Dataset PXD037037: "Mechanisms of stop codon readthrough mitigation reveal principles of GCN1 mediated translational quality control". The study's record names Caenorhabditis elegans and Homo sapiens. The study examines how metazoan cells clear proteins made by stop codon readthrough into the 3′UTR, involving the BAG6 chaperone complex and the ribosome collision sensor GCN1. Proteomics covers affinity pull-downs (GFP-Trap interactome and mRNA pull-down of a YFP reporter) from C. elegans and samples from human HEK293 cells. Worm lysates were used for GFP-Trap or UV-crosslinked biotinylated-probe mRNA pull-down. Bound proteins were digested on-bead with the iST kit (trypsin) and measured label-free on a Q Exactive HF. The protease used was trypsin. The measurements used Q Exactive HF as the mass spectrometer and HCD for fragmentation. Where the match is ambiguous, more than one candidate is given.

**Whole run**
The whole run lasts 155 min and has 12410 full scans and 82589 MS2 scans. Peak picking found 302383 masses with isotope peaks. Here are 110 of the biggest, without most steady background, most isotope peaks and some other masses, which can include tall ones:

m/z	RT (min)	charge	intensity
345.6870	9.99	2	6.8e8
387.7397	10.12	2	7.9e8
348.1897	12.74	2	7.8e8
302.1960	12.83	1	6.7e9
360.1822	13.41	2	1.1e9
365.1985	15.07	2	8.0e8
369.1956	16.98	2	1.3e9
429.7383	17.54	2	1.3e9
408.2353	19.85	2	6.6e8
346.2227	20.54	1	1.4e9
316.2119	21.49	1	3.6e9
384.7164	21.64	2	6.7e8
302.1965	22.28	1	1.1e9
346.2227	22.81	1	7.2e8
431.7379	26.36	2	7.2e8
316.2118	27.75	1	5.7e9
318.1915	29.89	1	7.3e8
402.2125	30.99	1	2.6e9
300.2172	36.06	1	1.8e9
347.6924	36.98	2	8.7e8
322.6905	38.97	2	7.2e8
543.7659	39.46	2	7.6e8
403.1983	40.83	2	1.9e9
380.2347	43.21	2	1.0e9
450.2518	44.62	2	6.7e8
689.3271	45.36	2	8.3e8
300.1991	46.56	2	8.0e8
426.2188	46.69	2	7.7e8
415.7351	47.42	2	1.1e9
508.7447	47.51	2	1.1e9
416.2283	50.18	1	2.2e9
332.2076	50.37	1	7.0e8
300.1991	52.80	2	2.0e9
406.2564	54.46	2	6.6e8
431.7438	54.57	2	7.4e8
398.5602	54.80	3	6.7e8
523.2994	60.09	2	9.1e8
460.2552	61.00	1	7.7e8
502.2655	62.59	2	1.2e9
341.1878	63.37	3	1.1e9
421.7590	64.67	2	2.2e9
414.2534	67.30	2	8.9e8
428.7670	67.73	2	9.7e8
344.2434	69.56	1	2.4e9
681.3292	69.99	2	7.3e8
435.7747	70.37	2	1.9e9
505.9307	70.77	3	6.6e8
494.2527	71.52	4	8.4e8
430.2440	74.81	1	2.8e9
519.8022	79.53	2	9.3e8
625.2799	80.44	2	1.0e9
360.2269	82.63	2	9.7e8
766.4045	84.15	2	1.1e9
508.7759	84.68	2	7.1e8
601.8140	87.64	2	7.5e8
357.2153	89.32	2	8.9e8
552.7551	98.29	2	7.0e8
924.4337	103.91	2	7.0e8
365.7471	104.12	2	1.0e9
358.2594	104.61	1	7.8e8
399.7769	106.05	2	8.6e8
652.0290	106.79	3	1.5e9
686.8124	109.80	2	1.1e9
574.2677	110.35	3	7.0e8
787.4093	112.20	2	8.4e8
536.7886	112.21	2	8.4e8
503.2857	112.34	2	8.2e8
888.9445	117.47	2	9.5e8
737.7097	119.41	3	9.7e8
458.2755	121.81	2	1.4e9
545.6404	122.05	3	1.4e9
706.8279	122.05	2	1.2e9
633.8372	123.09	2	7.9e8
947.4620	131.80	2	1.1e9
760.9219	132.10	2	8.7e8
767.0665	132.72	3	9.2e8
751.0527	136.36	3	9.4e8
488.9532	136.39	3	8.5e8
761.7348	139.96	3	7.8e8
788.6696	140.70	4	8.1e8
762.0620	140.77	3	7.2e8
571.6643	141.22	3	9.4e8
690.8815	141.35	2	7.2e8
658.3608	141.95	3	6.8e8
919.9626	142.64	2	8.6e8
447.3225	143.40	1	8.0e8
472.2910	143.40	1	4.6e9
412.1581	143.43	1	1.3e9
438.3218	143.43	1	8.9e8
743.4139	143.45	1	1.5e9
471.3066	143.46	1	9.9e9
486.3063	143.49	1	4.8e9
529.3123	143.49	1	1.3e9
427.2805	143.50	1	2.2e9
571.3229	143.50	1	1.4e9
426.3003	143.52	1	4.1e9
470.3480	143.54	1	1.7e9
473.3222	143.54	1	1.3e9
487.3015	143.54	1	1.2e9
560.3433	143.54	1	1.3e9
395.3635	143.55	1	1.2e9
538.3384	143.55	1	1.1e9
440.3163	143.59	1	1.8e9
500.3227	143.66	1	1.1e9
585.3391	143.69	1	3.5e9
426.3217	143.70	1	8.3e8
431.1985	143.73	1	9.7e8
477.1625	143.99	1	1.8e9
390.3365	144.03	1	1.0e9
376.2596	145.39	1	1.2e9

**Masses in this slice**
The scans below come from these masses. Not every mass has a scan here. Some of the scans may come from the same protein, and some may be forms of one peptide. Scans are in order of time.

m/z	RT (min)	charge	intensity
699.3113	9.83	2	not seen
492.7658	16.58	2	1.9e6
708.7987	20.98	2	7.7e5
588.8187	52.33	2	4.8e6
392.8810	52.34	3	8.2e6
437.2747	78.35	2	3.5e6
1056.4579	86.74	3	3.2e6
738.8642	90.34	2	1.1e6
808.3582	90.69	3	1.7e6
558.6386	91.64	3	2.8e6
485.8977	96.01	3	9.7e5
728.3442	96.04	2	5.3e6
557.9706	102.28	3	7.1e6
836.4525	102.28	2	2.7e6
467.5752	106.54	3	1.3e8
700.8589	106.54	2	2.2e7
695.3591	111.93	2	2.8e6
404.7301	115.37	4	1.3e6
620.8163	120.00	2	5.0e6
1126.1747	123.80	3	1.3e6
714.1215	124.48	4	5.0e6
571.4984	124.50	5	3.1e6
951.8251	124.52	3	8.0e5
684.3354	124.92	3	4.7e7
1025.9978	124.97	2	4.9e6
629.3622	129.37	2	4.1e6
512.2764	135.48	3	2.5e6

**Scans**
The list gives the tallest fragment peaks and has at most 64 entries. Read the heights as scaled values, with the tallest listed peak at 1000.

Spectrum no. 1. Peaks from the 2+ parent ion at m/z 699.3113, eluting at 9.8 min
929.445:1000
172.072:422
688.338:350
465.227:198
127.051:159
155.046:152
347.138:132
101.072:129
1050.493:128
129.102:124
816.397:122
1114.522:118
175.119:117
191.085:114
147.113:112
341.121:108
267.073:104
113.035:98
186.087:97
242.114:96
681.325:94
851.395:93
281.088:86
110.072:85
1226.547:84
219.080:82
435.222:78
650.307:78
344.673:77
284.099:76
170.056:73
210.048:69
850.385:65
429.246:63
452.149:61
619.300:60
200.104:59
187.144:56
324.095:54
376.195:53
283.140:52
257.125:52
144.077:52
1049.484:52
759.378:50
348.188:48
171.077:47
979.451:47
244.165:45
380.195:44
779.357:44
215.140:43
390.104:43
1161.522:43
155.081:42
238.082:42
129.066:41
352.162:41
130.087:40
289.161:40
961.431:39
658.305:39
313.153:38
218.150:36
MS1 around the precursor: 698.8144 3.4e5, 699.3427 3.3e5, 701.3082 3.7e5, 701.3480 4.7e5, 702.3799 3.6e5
First choice: M[+15.9949]AQAQAESQSGGSK selected as M+2 - 80%; alternatively M[+15.9949]AQAQ[+0.9840]AESQSGGSK selected as M+1 - 5%
The 1 Da shift has two readings: isotope or deamidation.
Protein: Resistance to inhibitors of cholinesterase protein 3 (ric-3, Q22472)
Annotated peaks, assuming the first:
ion	m/z
b3	347.138
imm(Q)	101.072
y11+i	1050.493
y1-H2O	129.102
a2	191.085
y1	147.113
y9+i	851.395
b2	219.080
y5	435.222
y7	650.307
y9	850.385
b3-CH4SO	283.140
y11	1049.484
y4	348.188
y8	779.357
b2-CH4SO	155.081
y1-NH3	130.087
y10-NH3	961.431

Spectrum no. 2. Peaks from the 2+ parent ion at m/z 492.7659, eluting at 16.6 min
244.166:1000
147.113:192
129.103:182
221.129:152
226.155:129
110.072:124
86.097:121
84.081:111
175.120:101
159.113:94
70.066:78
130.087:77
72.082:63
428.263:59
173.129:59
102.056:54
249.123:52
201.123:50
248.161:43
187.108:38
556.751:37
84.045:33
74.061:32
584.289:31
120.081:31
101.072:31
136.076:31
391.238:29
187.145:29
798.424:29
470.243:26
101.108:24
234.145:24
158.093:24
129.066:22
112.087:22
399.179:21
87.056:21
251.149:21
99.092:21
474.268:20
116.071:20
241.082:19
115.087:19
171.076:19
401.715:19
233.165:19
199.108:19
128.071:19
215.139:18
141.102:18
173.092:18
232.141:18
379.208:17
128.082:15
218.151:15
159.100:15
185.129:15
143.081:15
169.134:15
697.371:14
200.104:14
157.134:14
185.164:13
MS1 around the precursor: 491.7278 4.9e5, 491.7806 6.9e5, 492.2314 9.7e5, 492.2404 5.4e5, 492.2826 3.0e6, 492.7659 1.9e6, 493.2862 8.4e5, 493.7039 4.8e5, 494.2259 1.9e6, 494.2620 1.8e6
First choice: SVTITNHGR - 98%
Protein: Cytoplasmic aconitate hydratase (aco-1, Q23500)
Annotated peaks:
ion	m/z
imm(H)	110.072
imm(L/I)	86.097
y1	175.120
a2	159.113
imm(V)	72.082
b2	187.108
imm(T)	74.061
y5	584.289
y7	798.424
y1-NH3	158.093
imm(R-NH3)	112.087
imm(N)	87.056
y2	232.141
y6	697.371

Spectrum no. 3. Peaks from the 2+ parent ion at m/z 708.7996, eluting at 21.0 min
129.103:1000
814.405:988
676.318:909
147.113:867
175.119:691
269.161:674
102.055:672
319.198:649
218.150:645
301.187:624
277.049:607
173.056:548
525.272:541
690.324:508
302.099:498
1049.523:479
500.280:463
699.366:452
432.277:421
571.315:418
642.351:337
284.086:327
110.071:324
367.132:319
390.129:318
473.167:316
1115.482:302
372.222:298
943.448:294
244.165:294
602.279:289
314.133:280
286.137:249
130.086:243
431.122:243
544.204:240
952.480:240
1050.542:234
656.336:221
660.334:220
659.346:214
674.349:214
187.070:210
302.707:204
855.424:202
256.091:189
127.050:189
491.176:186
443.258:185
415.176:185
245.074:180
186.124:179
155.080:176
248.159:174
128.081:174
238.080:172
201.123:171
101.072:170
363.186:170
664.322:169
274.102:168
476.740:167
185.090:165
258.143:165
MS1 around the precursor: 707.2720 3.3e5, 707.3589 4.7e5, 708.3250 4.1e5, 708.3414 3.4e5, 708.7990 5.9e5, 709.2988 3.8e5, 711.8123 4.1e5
First choice: no peptide assigned

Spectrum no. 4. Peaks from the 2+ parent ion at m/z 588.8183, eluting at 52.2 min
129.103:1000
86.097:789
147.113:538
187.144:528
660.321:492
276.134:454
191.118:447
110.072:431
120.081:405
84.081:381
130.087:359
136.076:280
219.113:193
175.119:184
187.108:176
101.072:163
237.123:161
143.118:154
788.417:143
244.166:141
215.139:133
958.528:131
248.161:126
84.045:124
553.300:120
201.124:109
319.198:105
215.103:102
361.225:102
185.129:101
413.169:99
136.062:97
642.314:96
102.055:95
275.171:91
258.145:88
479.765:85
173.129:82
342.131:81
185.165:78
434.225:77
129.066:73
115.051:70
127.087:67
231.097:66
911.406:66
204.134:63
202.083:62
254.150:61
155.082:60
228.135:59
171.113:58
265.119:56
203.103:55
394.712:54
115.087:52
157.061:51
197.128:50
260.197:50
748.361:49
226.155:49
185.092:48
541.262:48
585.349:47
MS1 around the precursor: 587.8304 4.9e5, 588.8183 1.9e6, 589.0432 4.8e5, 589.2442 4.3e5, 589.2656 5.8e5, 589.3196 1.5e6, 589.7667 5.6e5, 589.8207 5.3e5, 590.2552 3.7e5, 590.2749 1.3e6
First choice: AFGLKPEDATK - 99%
Protein: Cytoplasmic aconitate hydratase (aco-1, Q23500)
Annotated peaks:
ion	m/z
y1-H2O	129.103
imm(L/I)	86.097
y1	147.113
y6	660.321
b3	276.134
a2	191.118
imm(F)	120.081
imm(K-NH3)	84.081
y1-NH3	130.087
b2	219.113
GL-CO internal	143.118
y7	788.417
y9	958.528
y2	248.161
imm(E-H2O)	84.045
y10²⁺	553.300
y3	319.198
PEDA internal	413.169
y6-H2O	642.314
imm(E)	102.055
y9²⁺	479.765
PED internal	342.131
y4	434.225
GL internal	171.113
y7²⁺	394.712
KP internal	226.155

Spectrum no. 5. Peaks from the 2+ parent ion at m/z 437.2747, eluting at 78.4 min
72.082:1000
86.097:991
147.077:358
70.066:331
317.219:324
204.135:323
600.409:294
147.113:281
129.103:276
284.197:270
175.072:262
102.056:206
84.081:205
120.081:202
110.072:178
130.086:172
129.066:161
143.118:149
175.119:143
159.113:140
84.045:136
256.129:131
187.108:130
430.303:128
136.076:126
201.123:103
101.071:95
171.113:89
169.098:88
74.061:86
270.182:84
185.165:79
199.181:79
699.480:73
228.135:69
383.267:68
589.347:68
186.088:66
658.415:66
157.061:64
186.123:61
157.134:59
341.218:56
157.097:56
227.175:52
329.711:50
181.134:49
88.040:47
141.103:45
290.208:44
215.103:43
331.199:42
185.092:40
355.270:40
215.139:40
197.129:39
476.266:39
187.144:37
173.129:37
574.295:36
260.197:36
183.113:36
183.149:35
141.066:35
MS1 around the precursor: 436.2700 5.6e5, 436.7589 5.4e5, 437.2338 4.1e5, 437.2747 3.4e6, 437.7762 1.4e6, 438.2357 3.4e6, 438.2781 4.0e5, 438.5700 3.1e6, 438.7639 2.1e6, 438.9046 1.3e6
First choice: SSVGIIIGK - 99%
Protein: K Homology domain-containing protein (fubl-1, Q17936)
Annotated peaks:
ion	m/z
imm(V)	72.082
imm(L/I)	86.097
a2	147.077
y3	317.219
y2	204.135
y6	600.409
y1	147.113
y1-H2O	129.103
GII internal	284.197
b2	175.072
imm(K-NH3)	84.081
y1-NH3	130.086
GI-CO internal	143.118
b3-H2O	256.129
y2-NH3	187.108
y4	430.303
GI internal	171.113
VGI internal	270.182
II-CO internal	199.181
y7	699.480
VGII internal	383.267
b2-H2O	157.061
y2-H2O	186.123
VG internal	157.097
II internal	227.175

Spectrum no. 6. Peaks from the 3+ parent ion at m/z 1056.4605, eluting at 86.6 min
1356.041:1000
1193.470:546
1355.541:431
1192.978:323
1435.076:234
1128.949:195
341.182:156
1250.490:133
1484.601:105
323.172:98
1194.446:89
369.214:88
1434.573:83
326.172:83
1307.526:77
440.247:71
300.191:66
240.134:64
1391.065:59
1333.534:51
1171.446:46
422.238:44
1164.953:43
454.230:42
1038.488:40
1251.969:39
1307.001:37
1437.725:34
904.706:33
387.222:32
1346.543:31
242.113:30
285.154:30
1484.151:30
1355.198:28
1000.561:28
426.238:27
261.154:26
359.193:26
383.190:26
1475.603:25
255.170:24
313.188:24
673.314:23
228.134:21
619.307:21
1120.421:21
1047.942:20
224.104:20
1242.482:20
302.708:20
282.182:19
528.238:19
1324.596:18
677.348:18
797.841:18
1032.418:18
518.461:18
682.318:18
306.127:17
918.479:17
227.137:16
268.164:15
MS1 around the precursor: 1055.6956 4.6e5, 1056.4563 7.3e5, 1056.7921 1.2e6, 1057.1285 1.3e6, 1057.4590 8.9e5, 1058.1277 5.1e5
First choice: no confident match

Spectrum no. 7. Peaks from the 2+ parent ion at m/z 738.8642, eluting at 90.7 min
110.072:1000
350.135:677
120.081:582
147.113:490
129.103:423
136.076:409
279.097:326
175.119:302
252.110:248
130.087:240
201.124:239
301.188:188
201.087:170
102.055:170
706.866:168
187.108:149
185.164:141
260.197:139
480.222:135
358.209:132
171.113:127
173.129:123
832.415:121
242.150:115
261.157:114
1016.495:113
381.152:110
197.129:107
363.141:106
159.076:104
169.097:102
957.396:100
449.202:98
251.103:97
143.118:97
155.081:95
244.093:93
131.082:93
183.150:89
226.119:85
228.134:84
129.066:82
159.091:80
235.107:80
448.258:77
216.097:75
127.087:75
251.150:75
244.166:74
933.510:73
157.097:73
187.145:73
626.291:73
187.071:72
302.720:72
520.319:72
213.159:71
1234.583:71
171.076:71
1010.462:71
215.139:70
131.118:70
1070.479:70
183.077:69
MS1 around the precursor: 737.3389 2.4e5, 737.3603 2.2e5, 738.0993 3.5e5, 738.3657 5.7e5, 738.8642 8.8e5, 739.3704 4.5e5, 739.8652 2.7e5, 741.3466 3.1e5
First choice: HNEVFNTDIM[+15.9949]LK - 99%
Protein: NAD(P) transhydrogenase, mitochondrial (nnt-1, Q18031)
Annotated peaks:
ion	m/z
imm(H)	110.072
imm(F)	120.081
y1	147.113
y1-H2O	129.103
b2	252.110
y1-NH3	130.087
imm(E)	102.055
p-CH4SO²⁺	706.866
y2	260.197
b4	480.222
y7-H2O	832.415
b3	381.152
b3-H2O	363.141
b8	957.396
y8-CH4SO	933.510
y4	520.319
b9	1070.479

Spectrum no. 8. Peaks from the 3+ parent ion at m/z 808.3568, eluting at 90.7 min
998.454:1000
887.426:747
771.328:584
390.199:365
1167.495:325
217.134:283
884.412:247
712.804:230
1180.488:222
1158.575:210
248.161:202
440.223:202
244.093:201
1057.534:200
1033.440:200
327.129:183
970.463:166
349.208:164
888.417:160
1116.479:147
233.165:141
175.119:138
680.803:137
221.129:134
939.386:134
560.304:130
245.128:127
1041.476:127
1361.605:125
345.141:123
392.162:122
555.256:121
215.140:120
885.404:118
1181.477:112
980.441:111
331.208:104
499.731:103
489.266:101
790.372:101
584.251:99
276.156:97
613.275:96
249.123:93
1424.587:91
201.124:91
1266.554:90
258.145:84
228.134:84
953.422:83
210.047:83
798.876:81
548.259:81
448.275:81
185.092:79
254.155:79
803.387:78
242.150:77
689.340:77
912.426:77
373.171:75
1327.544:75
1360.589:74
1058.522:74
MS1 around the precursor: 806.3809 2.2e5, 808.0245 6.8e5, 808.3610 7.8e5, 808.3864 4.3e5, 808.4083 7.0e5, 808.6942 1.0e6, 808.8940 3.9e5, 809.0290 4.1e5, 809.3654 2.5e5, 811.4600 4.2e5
First choice: RPADDTDLNPFM[+15.9949]DDNEAVNEK selected as M+1 - 99%
Protein: K Homology domain-containing protein (fubl-1, Q17936)
Annotated peaks:
ion	m/z
b9	998.454
b7	771.328
y3	390.199
PF-CO internal	217.134
b8	884.412
y12²⁺	712.804
y10	1180.488
b4	440.223
NE internal	244.093
y9	1033.440
a9	970.463
y10-CH4SO	1116.479
y12-CH4SO²⁺	680.803
y5	560.304
PF internal	245.128
PFM[+15.9949] internal	392.162
b5	555.256
b9-H2O	980.441
b9²⁺	499.731
y4	489.266
y2	276.156
b11-NH3²⁺	613.275
y12	1424.587
y2-H2O	258.145
LN internal	228.134
b10²⁺	548.259
y7	803.387
y6	689.340
y3-NH3	373.171
y11	1327.544

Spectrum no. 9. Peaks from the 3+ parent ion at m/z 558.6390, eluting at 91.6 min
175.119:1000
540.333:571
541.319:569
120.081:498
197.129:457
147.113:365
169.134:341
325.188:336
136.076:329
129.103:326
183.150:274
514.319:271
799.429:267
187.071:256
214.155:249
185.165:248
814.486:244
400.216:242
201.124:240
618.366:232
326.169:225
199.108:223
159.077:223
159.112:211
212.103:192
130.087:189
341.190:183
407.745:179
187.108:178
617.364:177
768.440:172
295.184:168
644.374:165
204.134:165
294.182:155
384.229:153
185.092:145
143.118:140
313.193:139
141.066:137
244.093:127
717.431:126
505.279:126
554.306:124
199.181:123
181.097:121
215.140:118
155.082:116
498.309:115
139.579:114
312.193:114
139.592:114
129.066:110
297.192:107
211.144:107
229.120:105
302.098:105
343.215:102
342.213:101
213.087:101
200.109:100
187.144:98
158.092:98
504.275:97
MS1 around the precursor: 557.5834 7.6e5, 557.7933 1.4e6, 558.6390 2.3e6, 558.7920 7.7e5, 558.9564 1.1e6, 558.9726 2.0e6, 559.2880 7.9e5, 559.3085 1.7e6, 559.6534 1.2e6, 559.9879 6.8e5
First choice: [+26.0157]-LGQPLDAGQTLNVHGK - 40%
Protein: Galectin (lec-4, Q18625), if the peptide is right
Annotated peaks:
ion	m/z
b2	197.129
y1	147.113
a2	169.134
b3	325.188
y1-H2O	129.103
PLD internal	326.169
y1-NH3	130.087
y3	341.190
y2-NH3	187.108
y7	768.440
y2	204.134
DAG internal	244.093
y5	554.306
a3	297.192

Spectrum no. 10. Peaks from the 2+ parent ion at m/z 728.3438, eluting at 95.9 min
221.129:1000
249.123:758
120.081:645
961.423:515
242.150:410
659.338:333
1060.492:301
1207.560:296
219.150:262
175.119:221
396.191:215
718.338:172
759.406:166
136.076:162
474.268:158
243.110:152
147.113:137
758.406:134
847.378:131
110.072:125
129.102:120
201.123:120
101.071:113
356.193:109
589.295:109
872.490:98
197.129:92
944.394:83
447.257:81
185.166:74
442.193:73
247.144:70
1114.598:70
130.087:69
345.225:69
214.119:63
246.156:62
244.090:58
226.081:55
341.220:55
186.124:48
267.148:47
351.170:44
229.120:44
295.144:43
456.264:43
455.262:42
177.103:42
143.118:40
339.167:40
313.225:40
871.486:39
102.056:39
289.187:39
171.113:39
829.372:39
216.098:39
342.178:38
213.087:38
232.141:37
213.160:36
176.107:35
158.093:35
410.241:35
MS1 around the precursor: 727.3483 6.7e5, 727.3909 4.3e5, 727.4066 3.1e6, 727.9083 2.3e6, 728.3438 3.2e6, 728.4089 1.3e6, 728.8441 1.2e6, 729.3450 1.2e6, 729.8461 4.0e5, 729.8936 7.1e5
First choice: TFFVNEEDEVAR - 99%
Protein: NAD(P) transhydrogenase, mitochondrial (nnt-1, Q18031)
Annotated peaks:
ion	m/z
a2	221.129
b2	249.123
imm(F)	120.081
y8	961.423
y9	1060.492
y10	1207.560
FV-CO internal	219.150
y1	175.119
b3	396.191
y6	718.338
y4	474.268
y7	847.378
EV-CO internal	201.123
y5	589.295
y8-NH3	944.394
FV internal	247.144
y3	345.225
VN internal	214.119
y2	246.156
VN-CO internal	186.124
FF-CO internal	267.148
EV internal	229.120
FF internal	295.144
VA-CO internal	143.118
imm(E)	102.056
VA internal	171.113
y7-H2O	829.372
y1-NH3	158.093

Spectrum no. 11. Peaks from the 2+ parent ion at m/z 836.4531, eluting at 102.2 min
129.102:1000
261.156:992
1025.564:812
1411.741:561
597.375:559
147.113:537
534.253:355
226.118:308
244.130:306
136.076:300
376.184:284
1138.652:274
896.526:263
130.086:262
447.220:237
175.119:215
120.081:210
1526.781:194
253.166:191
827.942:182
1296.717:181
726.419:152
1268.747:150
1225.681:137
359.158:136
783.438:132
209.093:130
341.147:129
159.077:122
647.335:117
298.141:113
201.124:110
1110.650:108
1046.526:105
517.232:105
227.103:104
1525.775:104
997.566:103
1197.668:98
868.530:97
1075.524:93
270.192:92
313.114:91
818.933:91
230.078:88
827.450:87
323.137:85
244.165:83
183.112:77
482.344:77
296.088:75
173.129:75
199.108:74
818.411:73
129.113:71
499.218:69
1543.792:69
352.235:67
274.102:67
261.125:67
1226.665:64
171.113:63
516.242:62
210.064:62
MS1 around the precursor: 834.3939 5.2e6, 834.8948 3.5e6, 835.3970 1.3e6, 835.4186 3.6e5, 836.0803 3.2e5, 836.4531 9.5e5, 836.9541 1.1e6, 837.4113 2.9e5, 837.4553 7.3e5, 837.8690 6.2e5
First choice: IRVLDEGLEISADNK - 99%
Protein: Galectin (lec-4, Q18625)
Annotated peaks:
ion	m/z
y1-H2O	129.102
y2	261.156
b9	1025.564
b13	1411.741
b5	597.375
y1	147.113
y5	534.253
y2-NH3	244.130
y3	376.184
b10	1138.652
b8	896.526
y1-NH3	130.086
y4	447.220
b2-NH3	253.166
p-NH3²⁺	827.942
b12	1296.717
b6	726.419
b11	1225.681
y3-NH3	359.158
b7	783.438
SA internal	159.077
y6	647.335
IS internal	201.124
a10	1110.650
y5-NH3	517.232
b14	1525.775
a9	997.566
a8	868.530
y10	1075.524
b2	270.192
DN internal	230.078
p-H2O²⁺	827.450
IS-H2O internal	183.112
b4	482.344
IS-CO internal	173.129
imm(R)	129.113
b3-NH3	352.235
SAD internal	274.102
GL internal	171.113
y5-H2O	516.242

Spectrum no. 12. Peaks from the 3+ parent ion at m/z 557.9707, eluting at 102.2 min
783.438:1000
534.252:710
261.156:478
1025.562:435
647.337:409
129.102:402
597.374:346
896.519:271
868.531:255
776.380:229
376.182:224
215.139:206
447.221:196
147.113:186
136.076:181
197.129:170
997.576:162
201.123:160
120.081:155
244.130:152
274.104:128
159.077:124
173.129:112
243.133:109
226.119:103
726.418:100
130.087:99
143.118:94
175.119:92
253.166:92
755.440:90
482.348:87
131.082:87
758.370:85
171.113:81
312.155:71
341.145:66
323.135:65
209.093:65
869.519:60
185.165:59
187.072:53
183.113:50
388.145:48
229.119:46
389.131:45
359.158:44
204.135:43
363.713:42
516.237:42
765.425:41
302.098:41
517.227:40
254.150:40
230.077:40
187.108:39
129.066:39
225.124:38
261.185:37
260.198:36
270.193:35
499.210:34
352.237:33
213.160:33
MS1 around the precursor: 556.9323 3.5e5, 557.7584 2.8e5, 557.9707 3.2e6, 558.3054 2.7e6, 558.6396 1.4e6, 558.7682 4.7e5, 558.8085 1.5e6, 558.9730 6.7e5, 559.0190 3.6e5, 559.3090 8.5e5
Same neutral mass as scan 11, at another charge and at about the same time. Recurring here: scan 11's b8, b9, y1, y2, y3, y4, y5 and y6.
First choice: IRVLDEGLEISADNK - 99%
Protein: Galectin (lec-4, Q18625)
Annotated peaks:
ion	m/z
b7	783.438
y5	534.252
y2	261.156
b9	1025.562
y6	647.337
y1-H2O	129.102
b5	597.374
b8	896.519
a8	868.531
y7	776.380
y3	376.182
LE-CO internal	215.139
y4	447.221
y1	147.113
a9	997.576
IS internal	201.123
y2-NH3	244.130
SAD internal	274.104
SA internal	159.077
IS-CO internal	173.129
LE internal	243.133
b6	726.418
y1-NH3	130.087
GL-CO internal	143.118
b2-NH3	253.166
a7	755.440
b4	482.348
y2²⁺	131.082
y7-H2O	758.370
GL internal	171.113
VL-CO internal	185.165
EG internal	187.072
IS-H2O internal	183.113
SADN internal	388.145
LD internal	229.119
y3-NH3	359.158
b6²⁺	363.713
y5-H2O	516.237
b7-H2O	765.425
DEG internal	302.098
y5-NH3	517.227
DN internal	230.077
LE-H2O internal	225.124
b2	270.193
b3-NH3	352.237
VL internal	213.160

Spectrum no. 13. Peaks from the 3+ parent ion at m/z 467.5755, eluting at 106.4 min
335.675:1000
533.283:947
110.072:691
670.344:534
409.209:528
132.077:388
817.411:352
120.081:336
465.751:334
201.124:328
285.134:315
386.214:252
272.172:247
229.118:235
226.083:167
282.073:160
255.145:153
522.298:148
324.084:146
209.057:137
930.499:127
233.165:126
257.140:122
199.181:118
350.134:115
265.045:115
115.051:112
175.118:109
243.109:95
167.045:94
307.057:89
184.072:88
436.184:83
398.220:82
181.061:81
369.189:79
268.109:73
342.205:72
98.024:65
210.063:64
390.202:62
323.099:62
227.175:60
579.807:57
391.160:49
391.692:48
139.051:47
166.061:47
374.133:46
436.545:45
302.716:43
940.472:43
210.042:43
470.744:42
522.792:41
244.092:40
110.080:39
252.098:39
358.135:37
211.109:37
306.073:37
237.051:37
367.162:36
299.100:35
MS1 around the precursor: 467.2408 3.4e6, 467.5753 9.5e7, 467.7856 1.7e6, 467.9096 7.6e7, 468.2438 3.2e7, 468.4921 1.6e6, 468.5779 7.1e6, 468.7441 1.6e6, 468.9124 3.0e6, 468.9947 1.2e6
First choice: NQDILFHFNPR - 99%
Protein: Galectin (lec-4, Q18625)
Annotated peaks:
ion	m/z
y5²⁺	335.675
y4	533.283
imm(H)	110.072
y5	670.344
y6²⁺	409.209
y6	817.411
imm(F)	120.081
y7²⁺	465.751
DI-CO internal	201.124
FH internal	285.134
y3	386.214
y2	272.172
DI internal	229.118
b2-NH3	226.083
y2-NH3	255.145
y8²⁺	522.298
y7	930.499
FH-CO internal	257.140
IL-CO internal	199.181
y1	175.118
b2	243.109
LFH internal	398.220
y3-NH3	369.189
DIL internal	342.205
IL internal	227.175
y9²⁺	579.807
QD internal	244.092
b3	358.135

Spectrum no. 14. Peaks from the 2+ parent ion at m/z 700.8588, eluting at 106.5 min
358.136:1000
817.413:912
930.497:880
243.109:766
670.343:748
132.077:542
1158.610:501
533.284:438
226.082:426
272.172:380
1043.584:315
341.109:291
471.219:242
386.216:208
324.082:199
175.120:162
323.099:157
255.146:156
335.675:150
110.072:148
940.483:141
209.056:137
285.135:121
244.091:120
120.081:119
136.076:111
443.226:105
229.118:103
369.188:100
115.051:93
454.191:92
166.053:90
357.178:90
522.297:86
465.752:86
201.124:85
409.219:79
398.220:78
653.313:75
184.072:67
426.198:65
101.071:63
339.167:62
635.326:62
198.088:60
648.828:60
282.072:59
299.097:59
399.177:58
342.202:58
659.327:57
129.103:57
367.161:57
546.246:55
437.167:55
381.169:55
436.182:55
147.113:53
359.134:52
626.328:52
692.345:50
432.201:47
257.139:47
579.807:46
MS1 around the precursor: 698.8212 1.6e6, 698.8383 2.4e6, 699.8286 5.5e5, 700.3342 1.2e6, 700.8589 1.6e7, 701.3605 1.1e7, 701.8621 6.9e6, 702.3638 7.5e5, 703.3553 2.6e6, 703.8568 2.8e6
Same neutral mass as scan 13, at another charge and at about the same time. The peaks in common include that scan's y4, y5, y5²⁺, y6, y7, y7²⁺, y8²⁺ and y9²⁺.
First choice: NQDILFHFNPR - 99%
Protein: Galectin (lec-4, Q18625)
Annotated peaks:
ion	m/z
b3	358.136
y6	817.413
y7	930.497
b2	243.109
y5	670.343
y9	1158.610
y4	533.284
b2-NH3	226.082
y2	272.172
y8	1043.584
b3-NH3	341.109
b4	471.219
y3	386.216
y1	175.120
y2-NH3	255.146
y5²⁺	335.675
imm(H)	110.072
FH internal	285.135
QD internal	244.091
imm(F)	120.081
a4	443.226
DI internal	229.118
y3-NH3	369.188
b4-NH3	454.191
QDI internal	357.178
y8²⁺	522.297
y7²⁺	465.752
DI-CO internal	201.124
LFH internal	398.220
y5-NH3	653.313
imm(Q)	101.071
y10-NH3²⁺	635.326
HFN internal	399.177
DIL internal	342.202
FHFN internal	546.246
p-NH3²⁺	692.345
FHF internal	432.201
FH-CO internal	257.139
y9²⁺	579.807

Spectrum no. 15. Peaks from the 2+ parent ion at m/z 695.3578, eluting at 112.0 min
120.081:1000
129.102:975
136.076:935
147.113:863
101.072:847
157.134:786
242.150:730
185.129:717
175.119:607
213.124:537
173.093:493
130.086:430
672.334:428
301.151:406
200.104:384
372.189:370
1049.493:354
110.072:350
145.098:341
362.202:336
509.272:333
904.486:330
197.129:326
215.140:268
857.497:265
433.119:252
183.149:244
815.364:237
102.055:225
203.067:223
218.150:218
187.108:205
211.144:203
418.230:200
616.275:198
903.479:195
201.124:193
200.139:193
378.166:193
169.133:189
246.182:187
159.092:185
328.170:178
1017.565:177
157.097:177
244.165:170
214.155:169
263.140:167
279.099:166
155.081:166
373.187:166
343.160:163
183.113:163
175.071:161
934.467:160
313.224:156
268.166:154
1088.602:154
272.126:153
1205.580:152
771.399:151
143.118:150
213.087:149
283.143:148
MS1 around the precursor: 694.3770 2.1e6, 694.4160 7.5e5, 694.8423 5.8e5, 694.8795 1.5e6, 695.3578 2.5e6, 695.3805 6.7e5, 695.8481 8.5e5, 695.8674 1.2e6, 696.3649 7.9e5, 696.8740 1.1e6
First choice: IAGVDYVYFSQK - 99%
Protein: CRAL-TRIO domain-containing protein T23G5.2 (T23G5.2, Q03606)
Annotated peaks:
ion	m/z
imm(F)	120.081
y1-H2O	129.102
imm(Y)	136.076
y1	147.113
imm(Q)	101.072
a2	157.134
b3	242.150
b2	185.129
y1-NH3	130.086
y5	672.334
y8	1049.493
y3	362.202
y4	509.272
VDY internal	378.166
a3	214.155
AGVD internal	343.160
y7	934.467
GVD internal	272.126
y10	1205.580
y6	771.399
Looks chimeric with: TAQAIADSVLAEAK/2 at m/z 694.38, with b2 173.093, y2 218.150, b3 301.151, b4 372.189, y4 418.230, y9 903.479

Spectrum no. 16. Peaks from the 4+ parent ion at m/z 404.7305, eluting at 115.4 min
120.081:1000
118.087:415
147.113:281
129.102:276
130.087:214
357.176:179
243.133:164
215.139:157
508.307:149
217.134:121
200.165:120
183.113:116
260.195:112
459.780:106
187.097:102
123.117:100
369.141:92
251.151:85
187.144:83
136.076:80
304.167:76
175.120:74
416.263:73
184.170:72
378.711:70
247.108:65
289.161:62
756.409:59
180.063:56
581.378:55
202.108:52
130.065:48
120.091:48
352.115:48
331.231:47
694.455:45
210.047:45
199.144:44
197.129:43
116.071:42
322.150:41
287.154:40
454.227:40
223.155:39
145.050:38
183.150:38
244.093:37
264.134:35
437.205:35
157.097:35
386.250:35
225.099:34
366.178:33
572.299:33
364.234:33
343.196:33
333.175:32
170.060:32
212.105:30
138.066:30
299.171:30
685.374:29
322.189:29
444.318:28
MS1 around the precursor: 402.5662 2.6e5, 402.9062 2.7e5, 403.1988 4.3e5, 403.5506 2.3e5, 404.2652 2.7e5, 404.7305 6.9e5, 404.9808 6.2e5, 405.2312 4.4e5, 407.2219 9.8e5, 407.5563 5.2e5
First choice: LENPFPSHLHLAIK - 99%
Protein: 1-phosphatidylinositol-3-phosphate 5-kinase (ppk-3, A0A8D9I628)
Annotated peaks:
ion	m/z
imm(F)	120.081
y1	147.113
y1-H2O	129.102
y1-NH3	130.087
b3	357.176
b2	243.133
a2	215.139
y9²⁺	508.307
y2	260.195
y8²⁺	459.780
HL internal	251.151
y7²⁺	416.263
y5	581.378
y3	331.231
y6	694.455
PSH internal	322.150
b4	454.227
HL-CO internal	223.155
EN internal	244.093
b4-NH3	437.205
SH internal	225.099
LHL internal	364.234
NP internal	212.105
PSHLHL internal	685.374
HLA internal	322.189
y4	444.318

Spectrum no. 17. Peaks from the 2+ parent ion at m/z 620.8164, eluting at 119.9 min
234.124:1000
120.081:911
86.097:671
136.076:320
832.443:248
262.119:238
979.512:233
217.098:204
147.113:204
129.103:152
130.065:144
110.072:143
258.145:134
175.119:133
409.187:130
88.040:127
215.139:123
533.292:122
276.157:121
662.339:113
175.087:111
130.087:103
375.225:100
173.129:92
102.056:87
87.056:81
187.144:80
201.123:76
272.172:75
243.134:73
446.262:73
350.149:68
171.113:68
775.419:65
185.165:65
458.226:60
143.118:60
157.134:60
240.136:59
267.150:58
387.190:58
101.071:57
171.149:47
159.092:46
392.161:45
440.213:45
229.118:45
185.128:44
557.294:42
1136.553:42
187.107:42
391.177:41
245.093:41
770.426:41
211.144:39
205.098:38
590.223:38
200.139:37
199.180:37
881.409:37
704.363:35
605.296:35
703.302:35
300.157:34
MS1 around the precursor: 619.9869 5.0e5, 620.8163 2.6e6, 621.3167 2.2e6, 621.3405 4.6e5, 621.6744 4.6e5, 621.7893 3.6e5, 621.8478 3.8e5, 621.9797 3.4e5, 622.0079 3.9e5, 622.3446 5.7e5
First choice: NFFGLESAVEK - 99%
Protein: CRAL-TRIO domain-containing protein T23G5.2 (T23G5.2, Q03606)
Annotated peaks:
ion	m/z
a2	234.124
imm(F)	120.081
imm(L/I)	86.097
y8	832.443
b2	262.119
y9	979.512
y1	147.113
y1-H2O	129.103
y2-H2O	258.145
b3	409.187
LE-CO internal	215.139
y5	533.292
y2	276.157
y6	662.339
y1-NH3	130.087
y3	375.225
imm(E)	102.056
a1	87.056
VE-CO internal	201.123
LE internal	243.134
y4	446.262
GL internal	171.113
y7	775.419
GL-CO internal	143.118
y5²⁺	267.150
GLES internal	387.190
b3-NH3	392.161
VE internal	229.118
b3-H2O	391.177
b2-NH3	245.093
FG internal	205.098
GLE internal	300.157

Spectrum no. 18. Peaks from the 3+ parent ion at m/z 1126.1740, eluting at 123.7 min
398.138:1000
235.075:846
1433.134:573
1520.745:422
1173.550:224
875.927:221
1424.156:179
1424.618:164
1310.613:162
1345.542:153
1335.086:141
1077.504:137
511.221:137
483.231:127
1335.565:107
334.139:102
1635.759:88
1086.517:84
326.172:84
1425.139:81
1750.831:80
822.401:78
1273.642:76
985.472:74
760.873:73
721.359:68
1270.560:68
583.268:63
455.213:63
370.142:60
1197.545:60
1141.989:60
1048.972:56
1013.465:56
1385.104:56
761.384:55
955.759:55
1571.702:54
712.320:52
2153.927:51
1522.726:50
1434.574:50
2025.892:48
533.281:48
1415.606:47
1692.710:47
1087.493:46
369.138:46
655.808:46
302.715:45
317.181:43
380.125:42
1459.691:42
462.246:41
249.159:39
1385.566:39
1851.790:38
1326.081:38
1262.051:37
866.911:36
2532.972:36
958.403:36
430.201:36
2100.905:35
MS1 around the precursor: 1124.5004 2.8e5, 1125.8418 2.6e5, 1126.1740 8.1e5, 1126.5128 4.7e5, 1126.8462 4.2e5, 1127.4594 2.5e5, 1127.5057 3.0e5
First choice: SM[+15.9949]YLPVEEQEGASSSEDPLHSTYTSTATWR selected as M+1 - 99%
Protein: CRAL-TRIO domain-containing protein T23G5.2 (T23G5.2, Q03606)
Annotated peaks:
ion	m/z
b3	398.138
b2	235.075
y26²⁺	1433.134
y13	1520.745
y10	1173.550
y26-H2O²⁺	1424.156
y26-NH3²⁺	1424.618
y11	1310.613
y24²⁺	1335.086
y20²⁺	1077.504
b4	511.221
b3-CH4SO	334.139
y14	1635.759
y9	1086.517
PVE internal	326.172
y7	822.401
y8	985.472
y13²⁺	760.873
y6	721.359
y23²⁺	1270.560
PVEEQ internal	583.268
PVEE internal	455.213
a3	370.142
y22-NH3²⁺	1197.545
y19²⁺	1048.972
y18²⁺	1013.465
y18	2025.892
y4	533.281
y11²⁺	655.808
b3-H2O	380.125
y3	462.246
y24-H2O²⁺	1326.081
y23-NH3²⁺	1262.051

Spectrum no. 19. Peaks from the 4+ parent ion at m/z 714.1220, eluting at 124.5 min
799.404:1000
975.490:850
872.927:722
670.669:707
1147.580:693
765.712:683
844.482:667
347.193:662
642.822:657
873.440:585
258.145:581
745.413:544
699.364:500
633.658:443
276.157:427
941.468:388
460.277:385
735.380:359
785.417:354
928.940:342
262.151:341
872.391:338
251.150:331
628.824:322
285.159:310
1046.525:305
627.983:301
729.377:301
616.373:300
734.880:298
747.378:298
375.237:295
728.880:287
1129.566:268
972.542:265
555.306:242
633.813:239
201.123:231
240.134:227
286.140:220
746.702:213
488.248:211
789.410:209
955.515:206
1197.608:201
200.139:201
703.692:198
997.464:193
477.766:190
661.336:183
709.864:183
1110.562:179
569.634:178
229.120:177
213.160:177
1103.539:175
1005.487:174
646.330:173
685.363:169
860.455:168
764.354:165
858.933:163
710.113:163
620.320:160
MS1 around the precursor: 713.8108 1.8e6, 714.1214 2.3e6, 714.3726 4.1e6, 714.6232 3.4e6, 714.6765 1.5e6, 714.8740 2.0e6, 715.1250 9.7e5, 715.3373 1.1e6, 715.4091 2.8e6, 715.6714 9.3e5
First choice: VFRNETLDATHLAEFHQVEGVIAEK - 99%
Protein: phenylalanine--tRNA ligase (fars-1, Q9GYS8)
Annotated peaks:
ion	m/z
b14²⁺	799.404
b8	975.490
b15²⁺	872.927
b17³⁺	670.669
b10	1147.580
b20³⁺	765.712
y8	844.482
y3	347.193
b11²⁺	642.822
y2-H2O	258.145
y7	745.413
b12²⁺	699.364
y2	276.157
b16²⁺	941.468
y4	460.277
b13²⁺+i	735.380
y14²⁺	785.417
HL internal	251.150
y11²⁺	628.824
b9	1046.525
b16³⁺	627.983
b6-H2O	729.377
y6	616.373
b13²⁺	734.880
b6	747.378
y13²⁺	728.880
b10-H2O	1129.566
y9	972.542
y10²⁺	555.306
b11-H2O²⁺	633.813
LD-CO internal	201.123
VEG internal	286.140
b19³⁺	746.702
b8²⁺	488.248
y9-NH3	955.515
b21²⁺	1197.608
b18³⁺	703.692
y9-H2O²⁺	477.766
p-NH3⁴⁺	709.864
b19-H2O²⁺	1110.562
y15³⁺	569.634
LD internal	229.120
VI internal	213.160
b17²⁺	1005.487
b5	646.330
b7	860.455
p-NH3⁴⁺+i	710.113
y11-NH3²⁺	620.320

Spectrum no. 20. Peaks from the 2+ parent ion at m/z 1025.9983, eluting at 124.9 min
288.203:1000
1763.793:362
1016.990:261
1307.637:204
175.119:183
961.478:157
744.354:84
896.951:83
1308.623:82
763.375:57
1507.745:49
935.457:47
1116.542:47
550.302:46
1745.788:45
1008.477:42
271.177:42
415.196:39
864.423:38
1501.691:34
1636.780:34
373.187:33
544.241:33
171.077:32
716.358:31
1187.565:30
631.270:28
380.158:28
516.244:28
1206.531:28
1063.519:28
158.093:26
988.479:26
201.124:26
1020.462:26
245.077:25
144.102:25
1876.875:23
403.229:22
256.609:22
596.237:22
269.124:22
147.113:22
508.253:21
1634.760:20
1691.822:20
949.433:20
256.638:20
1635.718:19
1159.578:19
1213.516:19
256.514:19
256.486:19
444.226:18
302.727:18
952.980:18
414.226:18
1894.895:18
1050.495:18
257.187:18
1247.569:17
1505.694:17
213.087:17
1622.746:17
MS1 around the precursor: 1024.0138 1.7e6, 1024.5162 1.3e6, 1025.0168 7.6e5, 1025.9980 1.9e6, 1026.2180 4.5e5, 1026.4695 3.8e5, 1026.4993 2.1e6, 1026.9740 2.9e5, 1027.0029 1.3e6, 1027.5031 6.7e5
First choice: EERESLPFQAGQEFDLR - 99%
Protein: Galectin (lec-4, Q18625)
Annotated peaks:
ion	m/z
y2	288.203
b15	1763.793
p-H2O²⁺	1016.990
y11	1307.637
y1	175.119
y16²⁺	961.478
b6	744.354
y15²⁺	896.951
y13	1507.745
y8	935.457
b9	1116.542
y4	550.302
b15-H2O	1745.788
y2-NH3	271.177
b3	415.196
y7	864.423
b13	1501.691
y14	1636.780
PFQ internal	373.187
b4	544.241
a6	716.358
b10	1187.565
b5	631.270
a4	516.244
y9	1063.519
y1-NH3	158.093
b8	988.479
SL internal	201.124
b16	1876.875
y3	403.229
a10	1159.578
PFQA internal	444.226

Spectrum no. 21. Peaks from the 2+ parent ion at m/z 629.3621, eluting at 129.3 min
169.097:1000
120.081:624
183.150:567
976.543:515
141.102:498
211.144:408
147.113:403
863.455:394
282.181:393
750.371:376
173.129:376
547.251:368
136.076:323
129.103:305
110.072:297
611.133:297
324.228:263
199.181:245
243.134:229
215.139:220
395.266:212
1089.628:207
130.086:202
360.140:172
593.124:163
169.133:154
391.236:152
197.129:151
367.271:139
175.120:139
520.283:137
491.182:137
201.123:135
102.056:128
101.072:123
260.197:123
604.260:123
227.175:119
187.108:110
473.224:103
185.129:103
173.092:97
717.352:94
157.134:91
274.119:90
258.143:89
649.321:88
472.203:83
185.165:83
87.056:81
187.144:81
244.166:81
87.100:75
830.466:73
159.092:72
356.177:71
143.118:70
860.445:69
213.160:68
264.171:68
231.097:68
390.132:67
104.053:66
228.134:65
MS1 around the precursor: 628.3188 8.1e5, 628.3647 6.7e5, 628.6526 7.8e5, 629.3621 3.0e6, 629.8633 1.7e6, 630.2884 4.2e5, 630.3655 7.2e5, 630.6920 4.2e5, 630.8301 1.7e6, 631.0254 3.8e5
First choice: APILITEEMIK - 99%
Protein: NAD(P) transhydrogenase, mitochondrial (nnt-1, Q18031)
Annotated peaks:
ion	m/z
b2	169.097
y8	976.543
a2	141.102
y1	147.113
y7	863.455
b3	282.181
y6	750.371
y1-H2O	129.103
PIL internal	324.228
b4	395.266
y9	1089.628
y1-NH3	130.086
TEE internal	360.140
y3	391.236
a4	367.271
y4	520.283
TEEM internal	491.182
imm(E)	102.056
y2	260.197
ITEE internal	473.224
y5	649.321
b3-H2O	264.171
EEM internal	390.132
imm(M)	104.053

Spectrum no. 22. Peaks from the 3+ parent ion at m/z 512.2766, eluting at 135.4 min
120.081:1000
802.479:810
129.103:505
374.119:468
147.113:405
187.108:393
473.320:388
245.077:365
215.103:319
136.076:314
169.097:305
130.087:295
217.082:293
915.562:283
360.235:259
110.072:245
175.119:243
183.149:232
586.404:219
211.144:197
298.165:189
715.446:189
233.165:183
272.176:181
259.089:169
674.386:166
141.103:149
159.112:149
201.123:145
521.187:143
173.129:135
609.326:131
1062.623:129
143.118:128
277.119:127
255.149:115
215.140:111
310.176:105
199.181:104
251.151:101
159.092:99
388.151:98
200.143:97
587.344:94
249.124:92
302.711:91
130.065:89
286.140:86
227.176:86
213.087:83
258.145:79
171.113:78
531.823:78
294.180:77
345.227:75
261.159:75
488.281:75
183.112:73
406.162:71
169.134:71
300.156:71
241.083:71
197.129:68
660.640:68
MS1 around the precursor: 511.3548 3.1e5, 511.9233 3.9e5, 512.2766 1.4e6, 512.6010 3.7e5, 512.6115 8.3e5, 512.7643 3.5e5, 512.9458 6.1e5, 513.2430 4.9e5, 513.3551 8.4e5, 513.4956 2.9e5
First choice: VDEEFISEIIGRK - 99%
Protein: Gut esterase 1 (ges-1, Q04457)
Annotated peaks:
ion	m/z
imm(F)	120.081
y7	802.479
y1-H2O	129.103
DEE internal	374.119
y1	147.113
a2	187.108
y4	473.320
b2	215.103
y1-NH3	130.087
y8	915.562
y3	360.235
y5	586.404
y6	715.446
DEEF internal	521.187
y9	1062.623
EEF-H2O internal	388.151
y9²⁺	531.823
EEF internal	406.162

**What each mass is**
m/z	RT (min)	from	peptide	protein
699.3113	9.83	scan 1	M[+15.9949]AQAQAESQSGGSK selected as M+2 (uncertain)	ric-3
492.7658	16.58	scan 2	SVTITNHGR	aco-1
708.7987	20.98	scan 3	unknown	-
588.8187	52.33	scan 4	AFGLKPEDATK	aco-1
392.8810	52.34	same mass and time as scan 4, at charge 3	AFGLKPEDATK	aco-1
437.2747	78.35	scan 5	SSVGIIIGK	fubl-1
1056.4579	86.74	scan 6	unknown	-
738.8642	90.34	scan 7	HNEVFNTDIM[+15.9949]LK	nnt-1
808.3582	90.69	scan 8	RPADDTDLNPFM[+15.9949]DDNEAVNEK selected as M+1	fubl-1
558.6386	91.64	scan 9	[+26.0157]-LGQPLDAGQTLNVHGK (only a guess)	lec-4, if the peptide is right
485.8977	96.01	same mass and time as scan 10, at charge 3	TFFVNEEDEVAR	nnt-1
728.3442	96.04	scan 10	TFFVNEEDEVAR	nnt-1
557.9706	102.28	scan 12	IRVLDEGLEISADNK	lec-4
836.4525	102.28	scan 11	IRVLDEGLEISADNK	lec-4
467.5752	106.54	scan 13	NQDILFHFNPR	lec-4
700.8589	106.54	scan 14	NQDILFHFNPR	lec-4
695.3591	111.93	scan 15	IAGVDYVYFSQK	T23G5.2
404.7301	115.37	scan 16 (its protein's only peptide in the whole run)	LENPFPSHLHLAIK	ppk-3 (rests on one peptide)
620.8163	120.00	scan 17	NFFGLESAVEK	T23G5.2
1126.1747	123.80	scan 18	SM[+15.9949]YLPVEEQEGASSSEDPLHSTYTSTATWR selected as M+1	T23G5.2
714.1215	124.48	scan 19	VFRNETLDATHLAEFHQVEGVIAEK	fars-1
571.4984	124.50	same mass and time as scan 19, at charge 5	VFRNETLDATHLAEFHQVEGVIAEK	fars-1
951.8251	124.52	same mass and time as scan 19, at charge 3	VFRNETLDATHLAEFHQVEGVIAEK	fars-1
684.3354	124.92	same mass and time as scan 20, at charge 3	EERESLPFQAGQEFDLR	lec-4
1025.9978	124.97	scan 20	EERESLPFQAGQEFDLR	lec-4
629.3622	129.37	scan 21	APILITEEMIK	nnt-1
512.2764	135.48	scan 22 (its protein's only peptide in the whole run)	VDEEFISEIIGRK	ges-1 (rests on one peptide)

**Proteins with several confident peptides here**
- Scans 2 and 4: 2 peptides of Cytoplasmic aconitate hydratase (aco-1, Q23500). These scans cover residues 400-419 of its 887 residues.
- Scans 5 and 8: 2 peptides of K Homology domain-containing protein (fubl-1, Q17936). These scans cover residues 53-73 and 258-266 of its 611 residues.
- Scans 7, 10 and 21: 3 peptides of NAD(P) transhydrogenase, mitochondrial (nnt-1, Q18031). These scans cover residues 88-99, 291-301 and 370-381 of its 1041 residues.
- Scans 11, 12, 13, 14 and 20: 3 peptides of Galectin (lec-4, Q18625). These scans cover residues 84-115 and 188-198 of its 283 residues. Scan 9 may belong here too.
- Scans 15, 17 and 18: 3 peptides of CRAL-TRIO domain-containing protein T23G5.2 (T23G5.2, Q03606). These scans cover residues 72-83, 136-146 and 505-534 of its 719 residues.